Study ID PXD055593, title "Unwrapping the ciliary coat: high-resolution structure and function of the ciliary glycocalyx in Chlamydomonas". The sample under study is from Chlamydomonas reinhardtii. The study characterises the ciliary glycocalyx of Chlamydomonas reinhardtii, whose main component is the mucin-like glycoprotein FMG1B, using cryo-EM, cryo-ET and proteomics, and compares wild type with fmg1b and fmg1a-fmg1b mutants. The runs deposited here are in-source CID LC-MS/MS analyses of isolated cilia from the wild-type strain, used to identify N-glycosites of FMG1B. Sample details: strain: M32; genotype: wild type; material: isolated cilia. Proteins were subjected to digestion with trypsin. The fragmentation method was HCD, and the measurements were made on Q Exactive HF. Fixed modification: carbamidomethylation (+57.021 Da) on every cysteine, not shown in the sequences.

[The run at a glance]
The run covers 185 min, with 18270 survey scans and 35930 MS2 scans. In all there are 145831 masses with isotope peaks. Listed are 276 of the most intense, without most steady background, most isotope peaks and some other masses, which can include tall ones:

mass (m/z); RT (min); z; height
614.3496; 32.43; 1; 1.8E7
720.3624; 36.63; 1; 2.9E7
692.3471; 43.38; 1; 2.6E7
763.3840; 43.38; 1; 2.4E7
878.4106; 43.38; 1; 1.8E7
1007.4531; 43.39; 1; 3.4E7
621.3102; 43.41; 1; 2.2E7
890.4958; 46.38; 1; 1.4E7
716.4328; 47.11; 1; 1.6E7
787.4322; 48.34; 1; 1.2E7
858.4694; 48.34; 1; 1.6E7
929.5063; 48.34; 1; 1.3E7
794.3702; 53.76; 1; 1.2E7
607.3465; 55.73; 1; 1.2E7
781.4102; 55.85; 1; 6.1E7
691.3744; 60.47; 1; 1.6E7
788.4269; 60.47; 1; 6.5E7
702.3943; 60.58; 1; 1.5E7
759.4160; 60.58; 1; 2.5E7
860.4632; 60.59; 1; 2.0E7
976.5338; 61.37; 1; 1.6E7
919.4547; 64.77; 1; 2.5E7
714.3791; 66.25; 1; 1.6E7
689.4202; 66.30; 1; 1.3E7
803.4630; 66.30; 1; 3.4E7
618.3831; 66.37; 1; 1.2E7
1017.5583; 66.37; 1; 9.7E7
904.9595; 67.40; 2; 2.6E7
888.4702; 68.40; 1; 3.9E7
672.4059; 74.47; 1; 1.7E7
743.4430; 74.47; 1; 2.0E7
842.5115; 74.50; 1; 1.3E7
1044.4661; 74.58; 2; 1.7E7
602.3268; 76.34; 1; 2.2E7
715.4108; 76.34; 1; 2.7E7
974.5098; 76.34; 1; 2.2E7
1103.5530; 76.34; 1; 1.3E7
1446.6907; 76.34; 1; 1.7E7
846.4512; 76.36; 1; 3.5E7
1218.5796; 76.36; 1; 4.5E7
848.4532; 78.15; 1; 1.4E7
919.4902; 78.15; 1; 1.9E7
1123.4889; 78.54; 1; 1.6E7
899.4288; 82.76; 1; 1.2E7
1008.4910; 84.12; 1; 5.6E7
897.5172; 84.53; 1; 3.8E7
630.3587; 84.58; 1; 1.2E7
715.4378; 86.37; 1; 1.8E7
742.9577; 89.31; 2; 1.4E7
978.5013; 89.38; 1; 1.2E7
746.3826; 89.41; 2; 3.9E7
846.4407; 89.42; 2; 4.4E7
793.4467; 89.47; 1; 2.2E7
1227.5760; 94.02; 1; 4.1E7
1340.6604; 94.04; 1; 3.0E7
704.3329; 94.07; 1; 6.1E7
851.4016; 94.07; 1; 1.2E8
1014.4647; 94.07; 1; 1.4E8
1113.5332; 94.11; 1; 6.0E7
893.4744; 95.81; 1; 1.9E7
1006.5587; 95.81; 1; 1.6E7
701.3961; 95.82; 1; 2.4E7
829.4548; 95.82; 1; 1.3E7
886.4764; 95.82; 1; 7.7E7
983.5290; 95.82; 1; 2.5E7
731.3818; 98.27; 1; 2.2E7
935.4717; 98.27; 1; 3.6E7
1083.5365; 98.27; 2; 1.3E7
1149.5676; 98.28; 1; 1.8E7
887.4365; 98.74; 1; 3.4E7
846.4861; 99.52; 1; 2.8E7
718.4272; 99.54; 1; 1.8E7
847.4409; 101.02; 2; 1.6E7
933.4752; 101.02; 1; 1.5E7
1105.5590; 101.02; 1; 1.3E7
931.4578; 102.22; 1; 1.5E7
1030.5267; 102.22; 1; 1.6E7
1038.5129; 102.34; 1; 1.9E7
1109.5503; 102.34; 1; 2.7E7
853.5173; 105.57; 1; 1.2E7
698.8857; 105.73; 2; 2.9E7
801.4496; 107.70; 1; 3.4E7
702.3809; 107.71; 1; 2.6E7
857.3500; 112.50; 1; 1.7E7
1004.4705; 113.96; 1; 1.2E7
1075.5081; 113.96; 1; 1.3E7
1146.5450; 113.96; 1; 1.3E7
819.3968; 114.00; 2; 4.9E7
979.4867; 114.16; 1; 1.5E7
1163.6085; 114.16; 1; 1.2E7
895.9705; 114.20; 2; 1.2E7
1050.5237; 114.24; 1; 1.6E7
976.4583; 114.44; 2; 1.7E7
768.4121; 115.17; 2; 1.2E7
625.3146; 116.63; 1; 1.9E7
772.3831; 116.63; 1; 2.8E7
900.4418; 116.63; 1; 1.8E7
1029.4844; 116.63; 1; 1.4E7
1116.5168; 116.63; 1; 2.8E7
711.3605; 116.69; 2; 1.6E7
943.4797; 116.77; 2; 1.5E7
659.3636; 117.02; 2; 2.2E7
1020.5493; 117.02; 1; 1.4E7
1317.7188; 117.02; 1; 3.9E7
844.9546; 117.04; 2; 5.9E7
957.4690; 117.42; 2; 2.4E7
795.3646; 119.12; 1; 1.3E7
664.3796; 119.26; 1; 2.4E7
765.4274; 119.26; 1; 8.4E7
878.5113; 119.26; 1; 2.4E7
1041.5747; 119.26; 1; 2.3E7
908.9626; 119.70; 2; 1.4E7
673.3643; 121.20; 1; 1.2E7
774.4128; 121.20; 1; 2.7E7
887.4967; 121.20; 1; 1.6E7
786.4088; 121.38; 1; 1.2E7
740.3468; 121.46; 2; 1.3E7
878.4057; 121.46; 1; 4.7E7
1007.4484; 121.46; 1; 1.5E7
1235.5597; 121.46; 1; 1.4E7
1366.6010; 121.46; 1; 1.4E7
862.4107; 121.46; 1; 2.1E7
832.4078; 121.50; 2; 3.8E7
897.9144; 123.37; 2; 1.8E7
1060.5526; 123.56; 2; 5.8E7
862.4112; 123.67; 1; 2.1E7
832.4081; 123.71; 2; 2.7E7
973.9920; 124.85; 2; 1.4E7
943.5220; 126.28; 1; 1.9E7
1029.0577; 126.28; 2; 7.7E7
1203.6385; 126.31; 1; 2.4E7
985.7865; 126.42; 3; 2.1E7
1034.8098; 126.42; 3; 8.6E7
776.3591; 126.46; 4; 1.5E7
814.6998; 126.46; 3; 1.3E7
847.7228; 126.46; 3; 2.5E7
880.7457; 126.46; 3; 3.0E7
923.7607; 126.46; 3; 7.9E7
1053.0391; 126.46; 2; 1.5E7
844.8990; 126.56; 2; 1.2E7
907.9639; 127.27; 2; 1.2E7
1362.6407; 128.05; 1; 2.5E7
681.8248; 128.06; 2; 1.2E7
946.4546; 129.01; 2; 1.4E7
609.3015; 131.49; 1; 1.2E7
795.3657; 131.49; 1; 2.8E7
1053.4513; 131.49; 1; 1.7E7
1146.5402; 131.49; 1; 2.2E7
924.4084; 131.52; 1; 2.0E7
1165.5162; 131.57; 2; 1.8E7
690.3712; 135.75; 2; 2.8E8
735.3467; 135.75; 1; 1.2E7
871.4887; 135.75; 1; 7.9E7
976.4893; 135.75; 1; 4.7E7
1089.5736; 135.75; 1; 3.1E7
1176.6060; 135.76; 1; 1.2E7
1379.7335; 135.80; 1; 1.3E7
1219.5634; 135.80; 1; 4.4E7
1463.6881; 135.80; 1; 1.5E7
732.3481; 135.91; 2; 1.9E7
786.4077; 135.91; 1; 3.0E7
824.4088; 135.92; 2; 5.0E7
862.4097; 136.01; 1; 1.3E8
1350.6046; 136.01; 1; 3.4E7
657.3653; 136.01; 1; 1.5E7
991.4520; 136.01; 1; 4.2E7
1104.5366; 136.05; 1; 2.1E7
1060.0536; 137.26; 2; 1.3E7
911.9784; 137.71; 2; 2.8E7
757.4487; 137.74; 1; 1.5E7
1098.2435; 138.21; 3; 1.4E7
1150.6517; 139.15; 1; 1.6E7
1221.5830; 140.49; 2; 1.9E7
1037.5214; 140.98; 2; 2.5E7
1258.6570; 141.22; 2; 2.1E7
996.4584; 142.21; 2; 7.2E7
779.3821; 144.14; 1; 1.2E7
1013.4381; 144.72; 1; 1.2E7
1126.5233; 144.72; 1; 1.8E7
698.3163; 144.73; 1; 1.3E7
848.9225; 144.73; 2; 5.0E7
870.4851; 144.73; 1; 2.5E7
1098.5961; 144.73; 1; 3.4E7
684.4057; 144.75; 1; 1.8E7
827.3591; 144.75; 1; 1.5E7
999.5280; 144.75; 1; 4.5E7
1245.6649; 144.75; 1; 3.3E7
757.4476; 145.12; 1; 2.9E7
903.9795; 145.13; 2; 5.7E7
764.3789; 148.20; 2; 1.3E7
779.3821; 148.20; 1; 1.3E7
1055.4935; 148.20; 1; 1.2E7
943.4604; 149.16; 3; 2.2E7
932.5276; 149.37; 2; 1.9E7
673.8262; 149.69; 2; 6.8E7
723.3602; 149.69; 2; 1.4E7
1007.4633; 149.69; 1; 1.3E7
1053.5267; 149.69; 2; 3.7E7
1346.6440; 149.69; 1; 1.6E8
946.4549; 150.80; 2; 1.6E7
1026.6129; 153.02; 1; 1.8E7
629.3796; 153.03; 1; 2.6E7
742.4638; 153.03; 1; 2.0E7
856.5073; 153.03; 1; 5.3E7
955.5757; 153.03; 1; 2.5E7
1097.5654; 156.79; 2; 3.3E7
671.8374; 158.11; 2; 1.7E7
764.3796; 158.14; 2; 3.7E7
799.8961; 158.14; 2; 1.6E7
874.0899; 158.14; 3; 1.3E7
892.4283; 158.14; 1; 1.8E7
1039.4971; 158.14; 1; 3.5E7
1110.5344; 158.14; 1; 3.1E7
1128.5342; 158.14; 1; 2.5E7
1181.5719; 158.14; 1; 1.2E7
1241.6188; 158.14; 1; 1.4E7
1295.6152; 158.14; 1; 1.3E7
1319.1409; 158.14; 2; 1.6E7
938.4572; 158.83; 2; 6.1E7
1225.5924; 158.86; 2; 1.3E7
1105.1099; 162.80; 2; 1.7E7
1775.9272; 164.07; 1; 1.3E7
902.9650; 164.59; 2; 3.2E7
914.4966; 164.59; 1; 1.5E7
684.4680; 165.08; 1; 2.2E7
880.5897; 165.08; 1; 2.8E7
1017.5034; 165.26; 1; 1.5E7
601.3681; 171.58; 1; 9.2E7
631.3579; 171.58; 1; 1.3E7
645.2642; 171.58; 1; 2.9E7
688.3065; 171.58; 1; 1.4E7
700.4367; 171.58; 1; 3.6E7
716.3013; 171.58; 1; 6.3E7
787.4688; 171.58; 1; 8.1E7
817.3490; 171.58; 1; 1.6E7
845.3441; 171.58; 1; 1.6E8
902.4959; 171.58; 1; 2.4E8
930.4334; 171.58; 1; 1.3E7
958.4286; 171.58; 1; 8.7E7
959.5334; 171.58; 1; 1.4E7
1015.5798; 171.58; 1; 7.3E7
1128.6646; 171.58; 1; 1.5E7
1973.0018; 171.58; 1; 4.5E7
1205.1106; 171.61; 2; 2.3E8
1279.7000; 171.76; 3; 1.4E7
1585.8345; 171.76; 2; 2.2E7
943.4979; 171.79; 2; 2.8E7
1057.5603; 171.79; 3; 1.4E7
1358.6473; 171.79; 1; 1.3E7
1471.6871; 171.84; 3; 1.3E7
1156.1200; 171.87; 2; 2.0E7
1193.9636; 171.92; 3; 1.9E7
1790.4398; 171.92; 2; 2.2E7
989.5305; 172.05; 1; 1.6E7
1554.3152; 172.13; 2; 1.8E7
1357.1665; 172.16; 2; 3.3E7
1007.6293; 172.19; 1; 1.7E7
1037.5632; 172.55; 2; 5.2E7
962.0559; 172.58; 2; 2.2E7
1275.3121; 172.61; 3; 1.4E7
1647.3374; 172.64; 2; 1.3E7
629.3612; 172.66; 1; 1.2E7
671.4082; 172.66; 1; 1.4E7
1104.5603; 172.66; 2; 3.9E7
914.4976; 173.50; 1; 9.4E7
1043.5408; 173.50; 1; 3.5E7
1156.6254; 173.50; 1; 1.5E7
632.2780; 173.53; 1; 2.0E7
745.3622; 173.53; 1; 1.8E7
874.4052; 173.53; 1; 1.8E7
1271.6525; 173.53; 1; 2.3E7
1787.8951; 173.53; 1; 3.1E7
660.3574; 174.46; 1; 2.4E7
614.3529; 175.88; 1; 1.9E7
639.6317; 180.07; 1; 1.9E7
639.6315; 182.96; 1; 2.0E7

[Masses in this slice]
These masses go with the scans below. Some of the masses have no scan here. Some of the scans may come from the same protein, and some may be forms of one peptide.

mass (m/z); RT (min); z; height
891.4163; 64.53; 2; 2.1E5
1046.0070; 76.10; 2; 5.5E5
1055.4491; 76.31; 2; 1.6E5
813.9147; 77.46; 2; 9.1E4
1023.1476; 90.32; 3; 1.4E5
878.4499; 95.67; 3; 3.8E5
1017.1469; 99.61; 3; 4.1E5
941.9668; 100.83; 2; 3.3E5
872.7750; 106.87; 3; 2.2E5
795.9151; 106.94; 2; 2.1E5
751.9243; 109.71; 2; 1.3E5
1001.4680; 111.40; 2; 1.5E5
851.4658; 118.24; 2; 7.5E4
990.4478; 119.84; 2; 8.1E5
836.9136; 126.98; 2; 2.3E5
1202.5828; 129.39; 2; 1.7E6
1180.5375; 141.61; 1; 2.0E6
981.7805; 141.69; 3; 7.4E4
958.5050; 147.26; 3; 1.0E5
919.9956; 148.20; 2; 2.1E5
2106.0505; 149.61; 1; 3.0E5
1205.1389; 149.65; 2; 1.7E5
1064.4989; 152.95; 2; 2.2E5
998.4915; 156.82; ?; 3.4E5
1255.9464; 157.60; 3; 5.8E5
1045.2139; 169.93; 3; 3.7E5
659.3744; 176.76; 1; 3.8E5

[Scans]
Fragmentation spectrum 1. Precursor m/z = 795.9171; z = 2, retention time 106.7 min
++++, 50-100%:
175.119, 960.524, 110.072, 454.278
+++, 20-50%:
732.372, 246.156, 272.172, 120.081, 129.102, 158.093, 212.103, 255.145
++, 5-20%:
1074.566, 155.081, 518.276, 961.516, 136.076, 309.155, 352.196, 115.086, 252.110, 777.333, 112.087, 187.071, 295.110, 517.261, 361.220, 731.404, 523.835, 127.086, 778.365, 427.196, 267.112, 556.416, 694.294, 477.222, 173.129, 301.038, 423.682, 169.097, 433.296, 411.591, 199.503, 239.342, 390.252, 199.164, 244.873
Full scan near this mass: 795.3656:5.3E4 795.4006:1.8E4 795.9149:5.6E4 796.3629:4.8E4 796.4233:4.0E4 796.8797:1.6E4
Likeliest peptide: PGPGAHNPNFGALSVR
Certainty: 85%
Could also be: something else - 15%
Ions assigned: [(175.119, "y(1)"), (361.220, "y(3)"), (960.524, "y(9)"), (1074.566, "y(10)"), (155.081, "b(2)"), (309.155, "b(4)"), (158.093, "y(1)-NH3"), (127.086, "a(2)"), (212.103, "internal GPG"), (477.222, "internal PGAHN"), (110.072, "imm(H)"), (112.087, "imm(R-NH3)"), (120.081, "imm(F)")]

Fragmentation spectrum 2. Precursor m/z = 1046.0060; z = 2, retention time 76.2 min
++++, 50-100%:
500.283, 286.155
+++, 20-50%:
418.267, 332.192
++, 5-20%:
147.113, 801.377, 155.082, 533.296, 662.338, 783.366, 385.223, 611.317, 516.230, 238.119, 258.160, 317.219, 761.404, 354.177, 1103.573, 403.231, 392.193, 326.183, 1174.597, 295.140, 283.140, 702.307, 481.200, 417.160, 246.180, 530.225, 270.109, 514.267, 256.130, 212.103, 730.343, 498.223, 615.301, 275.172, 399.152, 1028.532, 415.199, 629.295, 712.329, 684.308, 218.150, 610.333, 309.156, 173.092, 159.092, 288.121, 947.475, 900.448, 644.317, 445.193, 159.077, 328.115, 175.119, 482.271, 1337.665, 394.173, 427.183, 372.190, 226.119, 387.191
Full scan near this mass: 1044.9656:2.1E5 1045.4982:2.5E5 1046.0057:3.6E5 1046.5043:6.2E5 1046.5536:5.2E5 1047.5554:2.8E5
Likeliest peptide: GTEGPGPGTYASSSTLQPAGGAK
Certainty: 99%
Ions assigned: [(147.113, "y(1)"), (218.150, "y(2)"), (275.172, "y(3)"), (332.192, "y(4)"), (403.231, "y(5)"), (500.283, "y(6)"), (1103.573, "y(12)"), (1174.597, "y(13)"), (1337.665, "y(14)"), (159.077, "b(2)"), (288.121, "b(3)"), (611.317, "y(7)-NH3"), (270.109, "b(3)-H2O"), (481.200, "b(6)-H2O"), (212.103, "internal GPG"), (226.119, "internal PAG"), (238.119, "internal PGT-H2O"), (256.130, "internal PGT"), (283.140, "internal PAGG"), (309.156, "internal GPGP"), (354.177, "internal QPAG")]

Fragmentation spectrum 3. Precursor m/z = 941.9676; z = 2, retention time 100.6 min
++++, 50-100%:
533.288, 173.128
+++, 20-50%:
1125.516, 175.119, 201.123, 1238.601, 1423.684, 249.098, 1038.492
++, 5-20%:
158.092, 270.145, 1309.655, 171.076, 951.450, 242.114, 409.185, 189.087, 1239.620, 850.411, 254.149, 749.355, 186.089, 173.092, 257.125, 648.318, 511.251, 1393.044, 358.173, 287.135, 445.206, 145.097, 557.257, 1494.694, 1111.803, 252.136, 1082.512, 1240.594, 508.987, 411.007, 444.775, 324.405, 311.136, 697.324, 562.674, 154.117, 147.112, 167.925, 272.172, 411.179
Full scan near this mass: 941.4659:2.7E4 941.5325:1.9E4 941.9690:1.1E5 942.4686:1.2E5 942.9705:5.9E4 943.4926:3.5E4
Likeliest peptide: SLSTANAISSTTTDGGLMR
Certainty: 99%
Ions assigned: [(175.119, "y(1)"), (533.288, "y(5)"), (648.318, "y(6)"), (749.355, "y(7)"), (850.411, "y(8)"), (951.450, "y(9)"), (1038.492, "y(10)"), (1125.516, "y(11)"), (1238.601, "y(12)"), (1309.655, "y(13)"), (1423.684, "y(14)"), (1494.694, "y(15)"), (201.123, "b(2)"), (158.092, "y(1)-NH3"), (270.145, "b(3)-H2O"), (557.257, "b(6)-NH3"), (173.128, "a(2)"), (145.097, "internal TA-CO"), (171.076, "internal ST-H2O"), (173.092, "internal TA"), (186.089, "internal AN"), (189.087, "internal ST"), (257.125, "internal ANA"), (287.135, "internal TAN"), (358.173, "internal TANA")]

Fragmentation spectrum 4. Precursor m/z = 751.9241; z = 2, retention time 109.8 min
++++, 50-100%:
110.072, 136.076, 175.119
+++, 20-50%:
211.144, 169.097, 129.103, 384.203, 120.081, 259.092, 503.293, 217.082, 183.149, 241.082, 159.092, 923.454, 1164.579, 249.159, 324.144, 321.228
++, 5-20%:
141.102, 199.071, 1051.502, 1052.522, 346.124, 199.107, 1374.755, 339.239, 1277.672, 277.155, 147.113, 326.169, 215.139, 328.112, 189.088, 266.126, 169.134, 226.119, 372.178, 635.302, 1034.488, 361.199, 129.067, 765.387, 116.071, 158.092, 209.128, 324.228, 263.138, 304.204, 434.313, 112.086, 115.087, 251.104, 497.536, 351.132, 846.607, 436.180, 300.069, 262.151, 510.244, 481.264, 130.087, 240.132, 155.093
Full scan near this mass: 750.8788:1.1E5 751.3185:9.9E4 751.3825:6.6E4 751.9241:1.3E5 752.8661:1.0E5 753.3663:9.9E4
Likeliest peptide: KPLLQSAFDLQSR
Certainty: 99%
Ions assigned: [(175.119, "y(1)"), (262.151, "y(2)"), (503.293, "y(4)"), (765.387, "y(6)"), (923.454, "y(8)"), (1051.502, "y(9)"), (1277.672, "y(11)"), (339.239, "b(3)"), (158.092, "y(1)-NH3"), (1034.488, "y(9)-NH3"), (209.128, "b(2)-NH3"), (321.228, "b(3)-H2O"), (434.313, "b(4)-H2O"), (324.228, "internal PLL"), (112.086, "imm(R-NH3)"), (120.081, "imm(F)")]

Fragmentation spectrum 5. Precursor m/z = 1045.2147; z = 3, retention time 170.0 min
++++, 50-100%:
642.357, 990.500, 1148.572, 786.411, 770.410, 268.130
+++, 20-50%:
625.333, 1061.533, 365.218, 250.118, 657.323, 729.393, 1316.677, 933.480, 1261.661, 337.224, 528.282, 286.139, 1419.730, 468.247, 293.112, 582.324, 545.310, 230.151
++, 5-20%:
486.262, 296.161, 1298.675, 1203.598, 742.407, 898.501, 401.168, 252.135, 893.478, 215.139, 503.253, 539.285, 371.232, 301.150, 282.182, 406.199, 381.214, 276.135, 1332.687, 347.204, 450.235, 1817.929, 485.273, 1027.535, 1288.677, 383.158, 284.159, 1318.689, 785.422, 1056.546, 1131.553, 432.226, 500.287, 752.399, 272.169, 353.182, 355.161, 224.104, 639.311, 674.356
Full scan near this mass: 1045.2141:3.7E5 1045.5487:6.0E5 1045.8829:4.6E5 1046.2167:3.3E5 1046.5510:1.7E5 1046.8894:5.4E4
Likeliest peptide: ESTTKPGPIYELPSTLSAISAGFGSPPTTAR
Certainty: 90%
Ions assigned: [(347.204, "y(3)"), (545.310, "y(5)"), (642.357, "y(6)"), (729.393, "y(7)"), (786.411, "y(8)"), (933.480, "y(9)"), (990.500, "y(10)"), (1061.533, "y(11)"), (1148.572, "y(12)"), (1261.661, "y(13)"), (1332.687, "y(14)"), (1419.730, "y(15)"), (1817.929, "y(19)"), (1203.598, "b(11)"), (1316.677, "b(12)"), (528.282, "y(5)-NH3"), (625.333, "y(6)-NH3"), (1131.553, "y(12)-NH3"), (401.168, "b(4)-H2O"), (893.478, "b(9)-H2O"), (1056.546, "b(10)-H2O"), (1298.675, "b(12)-H2O"), (1288.677, "a(12)"), (215.139, "internal TL"), (230.151, "internal TK"), (252.135, "internal PGP"), (268.130, "internal PST-H2O"), (276.135, "internal AGF"), (286.139, "internal PST"), (293.112, "internal YE"), (296.161, "internal PPT"), (365.218, "internal PGPI"), (406.199, "internal IYE"), (468.247, "internal PPTTA"), (503.253, "internal PIYE"), (657.323, "internal PGPIYE")]

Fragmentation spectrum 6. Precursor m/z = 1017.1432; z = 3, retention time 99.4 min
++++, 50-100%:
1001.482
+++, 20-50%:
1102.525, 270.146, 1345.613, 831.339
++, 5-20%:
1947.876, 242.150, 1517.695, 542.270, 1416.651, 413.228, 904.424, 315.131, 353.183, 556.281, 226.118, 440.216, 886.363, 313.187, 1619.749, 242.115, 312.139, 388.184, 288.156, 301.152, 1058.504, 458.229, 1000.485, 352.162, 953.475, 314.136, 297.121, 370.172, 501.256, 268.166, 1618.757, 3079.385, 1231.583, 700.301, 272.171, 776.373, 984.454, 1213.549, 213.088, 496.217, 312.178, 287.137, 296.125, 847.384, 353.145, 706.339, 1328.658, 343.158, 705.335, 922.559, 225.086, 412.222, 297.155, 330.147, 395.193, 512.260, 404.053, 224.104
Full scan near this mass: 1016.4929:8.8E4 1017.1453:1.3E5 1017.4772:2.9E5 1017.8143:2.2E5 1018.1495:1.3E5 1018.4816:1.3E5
Likeliest peptide: SSLSTAQLQADPTMTTANETPGAAYETHR
Certainty: 99%
Ions assigned: [(312.178, "y(2)"), (413.228, "y(3)"), (542.270, "y(4)"), (705.335, "y(5)"), (776.373, "y(6)"), (904.424, "y(8)"), (1001.482, "y(9)"), (1231.583, "y(11)"), (1345.613, "y(12)"), (1416.651, "y(13)"), (1517.695, "y(14)"), (1618.757, "y(15)"), (288.156, "b(3)"), (1102.525, "b(11)"), (1947.876, "b(19)"), (984.454, "y(9)-NH3"), (1213.549, "y(11)-H2O"), (270.146, "b(3)-H2O"), (458.229, "b(5)-H2O"), (213.088, "internal DP"), (226.118, "internal PGA"), (242.150, "internal QL"), (287.137, "internal TAN"), (296.125, "internal DPT-H2O"), (297.155, "internal PGAA"), (301.152, "internal TAQ"), (312.139, "internal PTM-H2O"), (313.187, "internal AQL"), (314.136, "internal DPT"), (315.131, "internal QAD"), (330.147, "internal PTM"), (388.184, "internal STAQ"), (1619.749, "y(15)+i")]

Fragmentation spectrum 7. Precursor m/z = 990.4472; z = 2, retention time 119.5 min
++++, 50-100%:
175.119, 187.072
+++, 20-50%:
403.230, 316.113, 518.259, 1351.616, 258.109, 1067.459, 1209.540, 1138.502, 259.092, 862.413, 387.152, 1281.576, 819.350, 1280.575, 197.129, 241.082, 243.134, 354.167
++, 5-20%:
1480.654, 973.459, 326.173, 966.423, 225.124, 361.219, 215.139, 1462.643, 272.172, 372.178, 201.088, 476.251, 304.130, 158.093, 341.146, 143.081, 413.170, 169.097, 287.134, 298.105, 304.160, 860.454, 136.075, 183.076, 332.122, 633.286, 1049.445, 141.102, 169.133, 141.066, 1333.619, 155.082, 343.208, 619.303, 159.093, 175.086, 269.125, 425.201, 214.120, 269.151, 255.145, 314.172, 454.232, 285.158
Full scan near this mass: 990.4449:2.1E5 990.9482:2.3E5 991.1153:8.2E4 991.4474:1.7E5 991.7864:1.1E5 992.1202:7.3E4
Likeliest peptide: AGEELEAAAATFGEDDVER
Certainty: 99%
Ions assigned: [(175.119, "y(1)"), (304.160, "y(2)"), (403.230, "y(3)"), (518.259, "y(4)"), (633.286, "y(5)"), (819.350, "y(7)"), (966.423, "y(8)"), (1067.459, "y(9)"), (1138.502, "y(10)"), (1209.540, "y(11)"), (1280.575, "y(12)"), (1351.616, "y(13)"), (1480.654, "y(14)"), (258.109, "b(3)"), (387.152, "b(4)"), (1462.643, "b(15)"), (158.093, "y(1)-NH3"), (287.134, "y(2)-NH3"), (1049.445, "y(9)-H2O"), (1333.619, "y(13)-H2O"), (143.081, "internal AA"), (183.076, "internal EA-H2O"), (187.072, "internal GE"), (201.088, "internal EA"), (214.120, "internal AAA"), (215.139, "internal EL-CO"), (225.124, "internal EL-H2O"), (241.082, "internal EE-H2O"), (243.134, "internal EL"), (259.092, "internal EE"), (285.158, "internal AAAA"), (298.105, "internal GEE-H2O"), (314.172, "internal LEA"), (316.113, "internal GEE"), (354.167, "internal EEL-H2O"), (372.178, "internal EEL"), (1281.576, "y(12)+i")]

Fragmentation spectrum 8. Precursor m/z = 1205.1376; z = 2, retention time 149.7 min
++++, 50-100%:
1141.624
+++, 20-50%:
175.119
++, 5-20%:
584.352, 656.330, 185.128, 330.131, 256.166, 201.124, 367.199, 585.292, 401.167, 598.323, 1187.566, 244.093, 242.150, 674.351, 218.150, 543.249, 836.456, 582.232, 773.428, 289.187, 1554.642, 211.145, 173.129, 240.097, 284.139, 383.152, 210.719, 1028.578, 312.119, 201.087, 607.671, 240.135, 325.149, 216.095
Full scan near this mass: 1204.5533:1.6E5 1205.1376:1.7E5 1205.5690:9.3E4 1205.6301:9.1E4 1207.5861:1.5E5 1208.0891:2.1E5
Likeliest peptide: LAAAEEALAGLQGGELAAVQEQAAK
Certainty: 90%
Ions assigned: [(218.150, "y(2)"), (289.187, "y(3)"), (674.351, "y(6)"), (773.428, "y(7)"), (1028.578, "y(10)"), (185.128, "b(2)"), (256.166, "b(3)"), (585.292, "b(6)"), (656.330, "b(7)"), (201.124, "y(2)-NH3"), (242.150, "internal LAG"), (244.093, "internal GGE"), (312.119, "internal AEE-H2O"), (330.131, "internal AEE"), (401.167, "internal AAEE")]

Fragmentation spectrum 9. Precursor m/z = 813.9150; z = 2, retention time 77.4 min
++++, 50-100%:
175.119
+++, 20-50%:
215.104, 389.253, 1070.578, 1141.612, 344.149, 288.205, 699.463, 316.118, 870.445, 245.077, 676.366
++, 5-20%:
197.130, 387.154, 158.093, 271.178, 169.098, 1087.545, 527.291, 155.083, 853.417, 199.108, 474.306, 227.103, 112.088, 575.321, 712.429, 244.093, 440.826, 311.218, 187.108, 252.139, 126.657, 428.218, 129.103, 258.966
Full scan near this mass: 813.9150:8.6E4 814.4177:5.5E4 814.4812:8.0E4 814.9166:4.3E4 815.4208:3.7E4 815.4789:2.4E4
Likeliest peptide: VDEAAASLGHTADTLR
Certainty: 99%
Ions assigned: [(175.119, "y(1)"), (288.205, "y(2)"), (389.253, "y(3)"), (575.321, "y(5)"), (676.366, "y(6)"), (870.445, "y(8)"), (1070.578, "y(10)"), (1141.612, "y(11)"), (215.104, "b(2)"), (344.149, "b(3)"), (158.093, "y(1)-NH3"), (271.178, "y(2)-NH3"), (853.417, "y(8)-NH3"), (187.108, "a(2)"), (245.077, "internal DE"), (316.118, "internal DEA"), (387.154, "internal DEAA"), (112.088, "imm(R-NH3)")]

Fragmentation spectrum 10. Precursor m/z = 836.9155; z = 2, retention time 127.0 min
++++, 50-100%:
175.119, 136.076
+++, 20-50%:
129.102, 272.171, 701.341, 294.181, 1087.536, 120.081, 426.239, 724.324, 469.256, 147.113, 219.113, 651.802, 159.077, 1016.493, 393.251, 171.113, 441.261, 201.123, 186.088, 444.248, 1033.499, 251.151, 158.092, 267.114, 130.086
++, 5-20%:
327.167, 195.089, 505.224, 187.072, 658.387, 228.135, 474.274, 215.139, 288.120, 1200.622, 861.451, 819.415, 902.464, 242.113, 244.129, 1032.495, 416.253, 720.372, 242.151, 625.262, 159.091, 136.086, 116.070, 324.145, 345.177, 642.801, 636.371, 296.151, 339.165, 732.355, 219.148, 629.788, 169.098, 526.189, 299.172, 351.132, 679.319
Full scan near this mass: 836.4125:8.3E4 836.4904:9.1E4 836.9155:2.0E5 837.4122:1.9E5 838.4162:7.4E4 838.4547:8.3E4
Likeliest peptide: TGEANLANAVEELGER
Certainty: 99%
Ions assigned: [(175.119, "y(1)"), (474.274, "y(4)"), (732.355, "y(6)"), (902.464, "y(8)"), (1016.493, "y(9)"), (1087.536, "y(10)"), (1200.622, "y(11)"), (159.077, "b(2)"), (288.120, "b(3)"), (158.092, "y(1)-NH3"), (299.172, "internal ANL")]

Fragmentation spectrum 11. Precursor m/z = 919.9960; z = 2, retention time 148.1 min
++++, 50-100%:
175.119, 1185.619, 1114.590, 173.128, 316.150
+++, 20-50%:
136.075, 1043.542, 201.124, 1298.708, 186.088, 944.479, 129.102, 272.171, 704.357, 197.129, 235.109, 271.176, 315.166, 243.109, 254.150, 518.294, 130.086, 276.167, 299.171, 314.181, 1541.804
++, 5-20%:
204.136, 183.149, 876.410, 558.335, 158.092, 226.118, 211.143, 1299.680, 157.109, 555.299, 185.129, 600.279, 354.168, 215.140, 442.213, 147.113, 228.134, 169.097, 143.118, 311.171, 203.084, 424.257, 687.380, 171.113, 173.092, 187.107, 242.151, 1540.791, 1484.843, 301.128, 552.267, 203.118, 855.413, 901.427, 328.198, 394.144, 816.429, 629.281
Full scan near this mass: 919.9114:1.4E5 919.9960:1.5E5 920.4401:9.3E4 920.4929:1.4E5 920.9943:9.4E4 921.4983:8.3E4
Likeliest peptide: AGGLGGQLAAVQEELQAAR
Certainty: 99%
Ions assigned: [(175.119, "y(1)"), (558.335, "y(5)"), (687.380, "y(6)"), (816.429, "y(7)"), (944.479, "y(8)"), (1043.542, "y(9)"), (1114.590, "y(10)"), (1185.619, "y(11)"), (1298.708, "y(12)"), (1540.791, "y(15)"), (186.088, "b(3)"), (299.171, "b(4)"), (157.109, "y(1)-H2O"), (158.092, "a(3)"), (271.176, "a(4)"), (228.134, "internal GGL"), (242.151, "internal AAV"), (243.109, "internal GGQ"), (1541.804, "y(15)+i")]

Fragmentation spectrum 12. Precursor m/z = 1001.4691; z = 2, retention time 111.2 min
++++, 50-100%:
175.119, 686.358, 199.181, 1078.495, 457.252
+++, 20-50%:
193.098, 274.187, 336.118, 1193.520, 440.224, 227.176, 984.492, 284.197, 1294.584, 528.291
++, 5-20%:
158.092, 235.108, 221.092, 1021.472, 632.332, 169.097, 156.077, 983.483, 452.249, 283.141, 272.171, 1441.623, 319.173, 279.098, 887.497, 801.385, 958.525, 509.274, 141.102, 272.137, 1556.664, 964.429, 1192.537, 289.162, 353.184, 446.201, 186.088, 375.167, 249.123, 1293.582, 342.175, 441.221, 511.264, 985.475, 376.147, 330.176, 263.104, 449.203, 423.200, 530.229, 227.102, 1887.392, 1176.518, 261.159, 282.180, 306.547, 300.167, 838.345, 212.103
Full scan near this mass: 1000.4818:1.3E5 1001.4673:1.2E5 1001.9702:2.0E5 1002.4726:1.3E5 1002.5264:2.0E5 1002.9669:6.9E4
Likeliest peptide: LIGYDFTNGGYDGTAPANR
Certainty: 99%
Ions assigned: [(175.119, "y(1)"), (289.162, "y(2)"), (457.252, "y(4)"), (528.291, "y(5)"), (686.358, "y(7)"), (801.385, "y(8)"), (1021.472, "y(10)"), (1078.495, "y(11)"), (1192.537, "y(12)"), (1293.582, "y(13)"), (227.176, "b(2)"), (284.197, "b(3)"), (158.092, "y(1)-NH3"), (272.137, "y(2)-NH3"), (440.224, "y(4)-NH3"), (511.264, "y(5)-NH3"), (199.181, "a(2)"), (141.102, "internal AP-CO"), (169.097, "internal AP"), (186.088, "internal AN"), (193.098, "internal GY-CO"), (221.092, "internal GY"), (235.108, "internal DF-CO"), (249.123, "internal FT"), (263.104, "internal DF"), (279.098, "internal YD"), (283.141, "internal PAN"), (336.118, "internal GYD"), (449.203, "internal IGYD")]

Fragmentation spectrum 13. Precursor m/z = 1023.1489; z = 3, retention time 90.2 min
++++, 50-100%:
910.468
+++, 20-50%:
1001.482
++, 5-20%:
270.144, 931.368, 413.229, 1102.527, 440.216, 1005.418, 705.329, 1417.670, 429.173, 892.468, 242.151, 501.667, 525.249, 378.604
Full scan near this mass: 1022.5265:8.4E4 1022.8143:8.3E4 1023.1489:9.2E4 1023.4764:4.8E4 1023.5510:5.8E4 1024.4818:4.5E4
Likeliest peptide: SSLSTAQLQADPTM[Oxidation]TTANETPGAAYETHR with an M+2 precursor
Certainty: 55%
Could also be: something else - 45%
Ions assigned: [(413.229, "y(3)"), (705.329, "y(5)"), (1001.482, "y(9)"), (1102.527, "b(11)"), (525.249, "y(4)-NH3"), (270.144, "b(3)-H2O")]

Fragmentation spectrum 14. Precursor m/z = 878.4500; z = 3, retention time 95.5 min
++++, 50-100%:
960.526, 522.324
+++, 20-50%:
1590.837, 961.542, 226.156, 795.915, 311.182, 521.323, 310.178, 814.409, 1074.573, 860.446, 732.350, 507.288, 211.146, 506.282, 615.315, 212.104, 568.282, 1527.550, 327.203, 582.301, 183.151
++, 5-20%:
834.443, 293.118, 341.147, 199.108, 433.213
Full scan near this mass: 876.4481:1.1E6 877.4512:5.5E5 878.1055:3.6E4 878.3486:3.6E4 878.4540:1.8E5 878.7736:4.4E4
Likeliest peptide: TPKPNEM[Oxidation]EVPGPGAHNPNFGALSVR with an M+1 precursor
Certainty: 55%
Could also be: something else - 45%
Ions assigned: [(960.526, "y(9)"), (1074.573, "y(10)"), (1590.837, "y(16)"), (795.915, "y(16)^2"), (199.108, "b(2)"), (327.203, "b(3)"), (310.178, "b(3)-NH3"), (212.104, "internal GPG"), (341.147, "internal PNE")]

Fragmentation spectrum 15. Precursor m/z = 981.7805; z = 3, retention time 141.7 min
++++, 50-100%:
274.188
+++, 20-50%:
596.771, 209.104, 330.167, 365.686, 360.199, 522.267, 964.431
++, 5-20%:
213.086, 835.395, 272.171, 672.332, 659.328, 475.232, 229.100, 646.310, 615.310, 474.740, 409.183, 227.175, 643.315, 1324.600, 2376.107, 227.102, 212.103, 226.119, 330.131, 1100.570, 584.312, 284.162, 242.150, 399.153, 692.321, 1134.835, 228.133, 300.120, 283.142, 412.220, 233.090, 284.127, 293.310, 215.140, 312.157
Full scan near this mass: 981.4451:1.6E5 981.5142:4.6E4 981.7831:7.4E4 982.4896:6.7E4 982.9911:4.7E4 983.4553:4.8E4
Likeliest peptide: HAEALHAFAEDVYYCSLEYGPEDVR with an M+2 precursor
Certainty: 99%
Ions assigned: [(274.188, "y(2)"), (615.310, "y(5)"), (672.332, "y(6)"), (835.395, "y(7)"), (964.431, "y(8)"), (209.104, "b(2)"), (409.183, "b(4)"), (522.267, "b(5)"), (659.328, "b(6)"), (330.167, "b(6)^2"), (365.686, "b(7)^2"), (474.740, "b(9)^2"), (596.771, "b(11)^2"), (646.310, "b(12)^2"), (227.102, "internal PE"), (284.127, "internal GPE"), (399.153, "internal GPED")]

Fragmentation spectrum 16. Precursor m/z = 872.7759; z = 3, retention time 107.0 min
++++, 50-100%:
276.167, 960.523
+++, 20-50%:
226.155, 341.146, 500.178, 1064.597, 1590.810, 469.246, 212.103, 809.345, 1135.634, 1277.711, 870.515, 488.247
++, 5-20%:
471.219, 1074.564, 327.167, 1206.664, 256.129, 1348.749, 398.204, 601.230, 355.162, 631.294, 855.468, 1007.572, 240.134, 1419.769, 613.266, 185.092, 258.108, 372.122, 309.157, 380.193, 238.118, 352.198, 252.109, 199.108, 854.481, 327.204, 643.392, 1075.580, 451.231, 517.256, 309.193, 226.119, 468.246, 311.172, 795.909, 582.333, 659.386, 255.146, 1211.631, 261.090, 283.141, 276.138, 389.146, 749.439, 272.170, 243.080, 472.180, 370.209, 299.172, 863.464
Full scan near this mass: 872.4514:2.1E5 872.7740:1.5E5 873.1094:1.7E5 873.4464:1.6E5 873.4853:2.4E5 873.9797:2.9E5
Likeliest peptide: TPKPNEMEVPGPGAHNPNFGALSVR
Certainty: 90%
Ions assigned: [(749.439, "y(7)"), (863.464, "y(8)"), (960.523, "y(9)"), (1074.564, "y(10)"), (1211.631, "y(11)"), (1590.810, "y(16)"), (795.909, "y(16)^2"), (199.108, "b(2)"), (327.204, "b(3)"), (309.193, "b(3)-H2O")]

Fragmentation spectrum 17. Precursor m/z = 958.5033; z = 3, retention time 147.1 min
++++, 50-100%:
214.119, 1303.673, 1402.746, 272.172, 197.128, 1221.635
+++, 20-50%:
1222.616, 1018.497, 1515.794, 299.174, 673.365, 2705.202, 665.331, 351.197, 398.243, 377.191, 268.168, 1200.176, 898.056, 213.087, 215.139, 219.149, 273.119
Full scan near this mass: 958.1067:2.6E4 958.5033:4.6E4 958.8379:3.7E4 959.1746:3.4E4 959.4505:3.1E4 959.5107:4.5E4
Likeliest peptide: AAALGSGHVTVGEAHLVTALACIQLEER
Certainty: 90%
Ions assigned: [(1018.497, "y(8)"), (1303.673, "y(11)"), (1402.746, "y(12)"), (1515.794, "y(13)"), (214.119, "b(3)"), (665.331, "b(8)"), (1221.635, "b(14)")]

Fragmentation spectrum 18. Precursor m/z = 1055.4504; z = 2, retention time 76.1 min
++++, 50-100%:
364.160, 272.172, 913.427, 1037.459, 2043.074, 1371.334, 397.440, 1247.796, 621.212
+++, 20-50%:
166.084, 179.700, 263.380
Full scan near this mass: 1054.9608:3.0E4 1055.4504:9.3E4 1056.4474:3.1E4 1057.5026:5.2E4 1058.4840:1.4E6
Likeliest peptide: unknown

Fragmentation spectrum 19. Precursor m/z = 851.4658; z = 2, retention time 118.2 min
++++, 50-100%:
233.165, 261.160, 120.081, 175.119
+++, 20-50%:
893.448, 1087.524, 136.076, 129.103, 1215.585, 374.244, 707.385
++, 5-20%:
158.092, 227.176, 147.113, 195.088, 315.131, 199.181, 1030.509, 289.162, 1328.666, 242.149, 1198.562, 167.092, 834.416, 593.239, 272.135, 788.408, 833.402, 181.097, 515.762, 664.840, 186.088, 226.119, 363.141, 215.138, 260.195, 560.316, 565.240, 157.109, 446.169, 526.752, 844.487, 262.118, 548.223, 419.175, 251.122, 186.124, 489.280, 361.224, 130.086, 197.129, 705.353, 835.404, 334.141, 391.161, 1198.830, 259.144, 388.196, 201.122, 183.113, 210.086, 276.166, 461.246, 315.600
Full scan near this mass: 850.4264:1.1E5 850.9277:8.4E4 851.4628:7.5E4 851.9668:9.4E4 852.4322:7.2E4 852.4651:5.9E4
Likeliest peptide: FILLQGHGEFATVNR
Certainty: 99%
Ions assigned: [(175.119, "y(1)"), (289.162, "y(2)"), (489.280, "y(4)"), (560.316, "y(5)"), (707.385, "y(6)"), (893.448, "y(8)"), (1030.509, "y(9)"), (515.762, "y(9)^2"), (1087.524, "y(10)"), (1215.585, "y(11)"), (1328.666, "y(12)"), (664.840, "y(12)^2"), (261.160, "b(2)"), (374.244, "b(3)"), (157.109, "y(1)-H2O"), (158.092, "y(1)-NH3"), (272.135, "y(2)-NH3"), (1198.562, "y(11)-NH3"), (233.165, "a(2)"), (167.092, "internal GH-CO"), (183.113, "internal TV-H2O"), (186.088, "internal QG"), (195.088, "internal GH"), (199.181, "internal IL-CO"), (201.122, "internal TV"), (227.176, "internal IL"), (242.149, "internal LQ"), (334.141, "internal GEF"), (120.081, "imm(F)")]

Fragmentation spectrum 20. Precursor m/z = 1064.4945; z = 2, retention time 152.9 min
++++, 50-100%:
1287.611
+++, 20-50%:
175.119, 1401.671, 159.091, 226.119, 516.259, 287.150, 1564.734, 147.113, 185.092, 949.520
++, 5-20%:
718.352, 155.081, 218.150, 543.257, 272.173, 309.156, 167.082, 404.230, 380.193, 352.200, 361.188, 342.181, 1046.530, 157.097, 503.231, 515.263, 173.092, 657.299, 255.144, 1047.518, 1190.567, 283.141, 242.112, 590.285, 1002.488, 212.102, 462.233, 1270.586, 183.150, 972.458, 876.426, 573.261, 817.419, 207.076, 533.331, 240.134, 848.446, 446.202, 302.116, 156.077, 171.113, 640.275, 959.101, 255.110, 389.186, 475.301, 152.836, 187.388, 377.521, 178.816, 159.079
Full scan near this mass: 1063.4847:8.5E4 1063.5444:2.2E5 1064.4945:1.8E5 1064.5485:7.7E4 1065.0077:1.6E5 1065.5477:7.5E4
Likeliest peptide: PSPGPGAYNPGMNAVQQASER
Certainty: 99%
Ions assigned: [(175.119, "y(1)"), (462.233, "y(4)"), (590.285, "y(5)"), (718.352, "y(6)"), (817.419, "y(7)"), (1002.488, "y(9)"), (1190.567, "y(11)"), (1287.611, "y(12)"), (1401.671, "y(13)"), (1564.734, "y(14)"), (972.458, "y(19)^2"), (185.092, "b(2)"), (573.261, "y(5)-NH3"), (1270.586, "y(12)-NH3"), (167.082, "b(2)-H2O"), (157.097, "a(2)"), (212.102, "internal GPG"), (226.119, "internal PGA"), (242.112, "internal SPG"), (283.141, "internal GPGA"), (309.156, "internal PGPG"), (380.193, "internal PGPGA"), (389.186, "internal PGAY"), (446.202, "internal AYNP"), (543.257, "internal PGPGAY")]

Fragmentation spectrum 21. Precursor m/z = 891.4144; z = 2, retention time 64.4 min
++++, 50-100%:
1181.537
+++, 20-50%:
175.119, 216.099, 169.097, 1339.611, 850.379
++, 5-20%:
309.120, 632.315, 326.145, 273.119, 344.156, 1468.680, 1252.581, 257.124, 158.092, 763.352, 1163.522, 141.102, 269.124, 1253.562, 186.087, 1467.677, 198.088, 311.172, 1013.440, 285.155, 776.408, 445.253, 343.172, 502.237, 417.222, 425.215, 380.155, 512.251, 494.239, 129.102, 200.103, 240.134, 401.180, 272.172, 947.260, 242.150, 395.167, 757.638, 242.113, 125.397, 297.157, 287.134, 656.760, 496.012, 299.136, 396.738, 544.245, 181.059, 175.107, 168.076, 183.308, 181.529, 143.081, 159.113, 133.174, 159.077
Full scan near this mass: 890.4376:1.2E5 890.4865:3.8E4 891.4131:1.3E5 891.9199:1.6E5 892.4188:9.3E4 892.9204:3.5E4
Likeliest peptide: VSQGASAPAYSMGGTGAGGR
Certainty: 99%
Ions assigned: [(175.119, "y(1)"), (417.222, "y(5)"), (632.315, "y(8)"), (763.352, "y(9)"), (850.379, "y(10)"), (1013.440, "y(11)"), (1181.537, "y(13)"), (1252.581, "y(14)"), (1339.611, "y(15)"), (1467.677, "y(17)"), (158.092, "y(1)-NH3"), (343.172, "y(4)-NH3"), (1163.522, "y(13)-H2O"), (169.097, "b(2)-H2O"), (297.157, "b(3)-H2O"), (425.215, "b(5)-H2O"), (512.251, "b(6)-H2O"), (159.113, "a(2)"), (159.077, "internal AS"), (186.087, "internal QG"), (198.088, "internal SQ-H2O"), (216.099, "internal SQ"), (240.134, "internal APA"), (257.124, "internal QGA"), (273.119, "internal SQG"), (287.134, "internal GASA"), (344.156, "internal SQGA"), (1468.680, "y(17)+i")]

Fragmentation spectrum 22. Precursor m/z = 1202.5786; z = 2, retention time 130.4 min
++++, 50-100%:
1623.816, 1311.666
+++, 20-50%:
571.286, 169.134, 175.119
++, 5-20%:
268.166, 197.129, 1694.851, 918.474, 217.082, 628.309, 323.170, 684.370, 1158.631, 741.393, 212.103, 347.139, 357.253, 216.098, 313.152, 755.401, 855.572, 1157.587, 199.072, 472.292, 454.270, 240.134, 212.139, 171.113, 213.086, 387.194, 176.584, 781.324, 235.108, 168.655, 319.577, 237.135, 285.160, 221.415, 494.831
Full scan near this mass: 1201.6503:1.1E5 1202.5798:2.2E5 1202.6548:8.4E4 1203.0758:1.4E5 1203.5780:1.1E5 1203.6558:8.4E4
Likeliest peptide: TDFTNMAPNTPGPAAYALPSPDR
Certainty: 99%
Ions assigned: [(175.119, "y(1)"), (387.194, "y(3)"), (571.286, "y(5)"), (684.370, "y(6)"), (755.401, "y(7)"), (918.474, "y(8)"), (1157.587, "y(11)"), (1311.666, "y(13)"), (1623.816, "y(16)"), (1694.851, "y(17)"), (217.082, "b(2)"), (781.324, "b(7)"), (199.072, "b(2)-H2O"), (212.103, "internal PN"), (213.086, "internal PD"), (216.098, "internal TN"), (235.108, "internal AY"), (240.134, "internal PAA"), (313.152, "internal PNT"), (323.170, "internal PGPA"), (347.139, "internal TNM")]

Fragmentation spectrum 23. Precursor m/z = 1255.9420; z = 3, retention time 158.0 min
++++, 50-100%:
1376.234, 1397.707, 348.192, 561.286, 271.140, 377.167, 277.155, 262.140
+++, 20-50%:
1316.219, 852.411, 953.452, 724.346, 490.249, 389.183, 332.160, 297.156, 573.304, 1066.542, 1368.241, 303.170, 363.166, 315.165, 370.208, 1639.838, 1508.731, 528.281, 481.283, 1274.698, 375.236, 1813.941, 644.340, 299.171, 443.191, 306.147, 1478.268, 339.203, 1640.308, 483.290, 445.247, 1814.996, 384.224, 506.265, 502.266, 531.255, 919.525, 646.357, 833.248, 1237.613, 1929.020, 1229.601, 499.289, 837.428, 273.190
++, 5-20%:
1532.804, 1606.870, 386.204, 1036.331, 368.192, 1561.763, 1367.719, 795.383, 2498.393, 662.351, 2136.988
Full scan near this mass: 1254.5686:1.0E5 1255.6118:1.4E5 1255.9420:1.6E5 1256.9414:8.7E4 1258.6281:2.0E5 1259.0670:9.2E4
Likeliest peptide: no confident match

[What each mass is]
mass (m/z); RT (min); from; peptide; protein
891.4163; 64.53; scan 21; VSQGASAPAYSMGGTGAGGR; Uncharacterized protein (A0A2K3D5A7)
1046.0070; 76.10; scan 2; GTEGPGPGTYASSSTLQPAGGAK; Uncharacterized protein (A0A2K3D5A7)
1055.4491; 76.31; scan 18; unassigned; -
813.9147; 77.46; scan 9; VDEAAASLGHTADTLR; Uncharacterized protein (A0A2K3CNK3)
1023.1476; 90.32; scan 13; SSLSTAQLQADPTM[Oxidation]TTANETPGAAYETHR with an M+2 precursor (uncertain); Uncharacterized protein (A0A2K3D5A7), if the peptide is right
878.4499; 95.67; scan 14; TPKPNEM[Oxidation]EVPGPGAHNPNFGALSVR with an M+1 precursor (uncertain); Uncharacterized protein (A0A2K3D5A7), if the peptide is right
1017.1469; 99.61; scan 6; SSLSTAQLQADPTMTTANETPGAAYETHR; Uncharacterized protein (A0A2K3D5A7)
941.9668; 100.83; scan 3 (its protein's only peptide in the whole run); SLSTANAISSTTTDGGLMR; Uncharacterized protein (A0A2K3CV38) (rests on one peptide)
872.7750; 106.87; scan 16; TPKPNEMEVPGPGAHNPNFGALSVR; Uncharacterized protein (A0A2K3D5A7)
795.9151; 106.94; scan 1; PGPGAHNPNFGALSVR; Uncharacterized protein (A0A2K3D5A7)
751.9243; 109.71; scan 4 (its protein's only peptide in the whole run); KPLLQSAFDLQSR; Uncharacterized protein (A0A2K3CQJ3) (rests on one peptide)
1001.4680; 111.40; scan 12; LIGYDFTNGGYDGTAPANR; Flagellar associated protein (A0A2K3D2B3)
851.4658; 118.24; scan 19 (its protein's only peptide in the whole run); FILLQGHGEFATVNR; IFT25 (rests on one peptide)
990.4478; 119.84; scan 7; AGEELEAAAATFGEDDVER; p38
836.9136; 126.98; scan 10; TGEANLANAVEELGER; Uncharacterized protein (A0A2K3CNK3)
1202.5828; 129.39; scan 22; TDFTNMAPNTPGPAAYALPSPDR; Uncharacterized protein (A0A2K3D5A7)
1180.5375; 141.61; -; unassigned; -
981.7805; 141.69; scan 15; HAEALHAFAEDVYYCSLEYGPEDVR with an M+2 precursor; p38
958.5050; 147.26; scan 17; AAALGSGHVTVGEAHLVTALACIQLEER; p38
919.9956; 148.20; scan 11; AGGLGGQLAAVQEELQAAR; Leucine zipper transcription factor-like protein 1 (A8HYK1)
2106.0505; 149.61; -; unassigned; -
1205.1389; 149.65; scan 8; LAAAEEALAGLQGGELAAVQEQAAK; Uncharacterized protein (A0A2K3CNK3)
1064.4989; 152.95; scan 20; PSPGPGAYNPGMNAVQQASER; Uncharacterized protein (A0A2K3D5A7)
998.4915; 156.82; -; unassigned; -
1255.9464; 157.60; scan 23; unassigned; -
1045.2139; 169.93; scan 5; ESTTKPGPIYELPSTLSAISAGFGSPPTTAR; Uncharacterized protein (A0A2K3D5A7)
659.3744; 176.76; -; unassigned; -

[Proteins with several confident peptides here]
- Scans 1, 2, 5, 6, 16, 20, 21 and 22: 8 peptides of Uncharacterized protein (CHLRE_12g538050v5, A0A2K3D5A7). These scans cover residues 30-50, 113-143, 209-237, 278-300, 309-333 and 347-389 of its 542 residues. Scans 13 and 14 may belong here too.
- Scans 7, 15 and 17: 3 peptides of Subunit of axonemal inner dynein (p38, A4PET3). These scans cover residues 214-238, 315-342 and 345-363 of its 380 residues.
- Scans 8, 9 and 10: 3 peptides of Uncharacterized protein (CHLRE_18g749797v5, A0A2K3CNK3). These scans cover residues 864-879, 1138-1153 and 1400-1424 of its 1801 residues.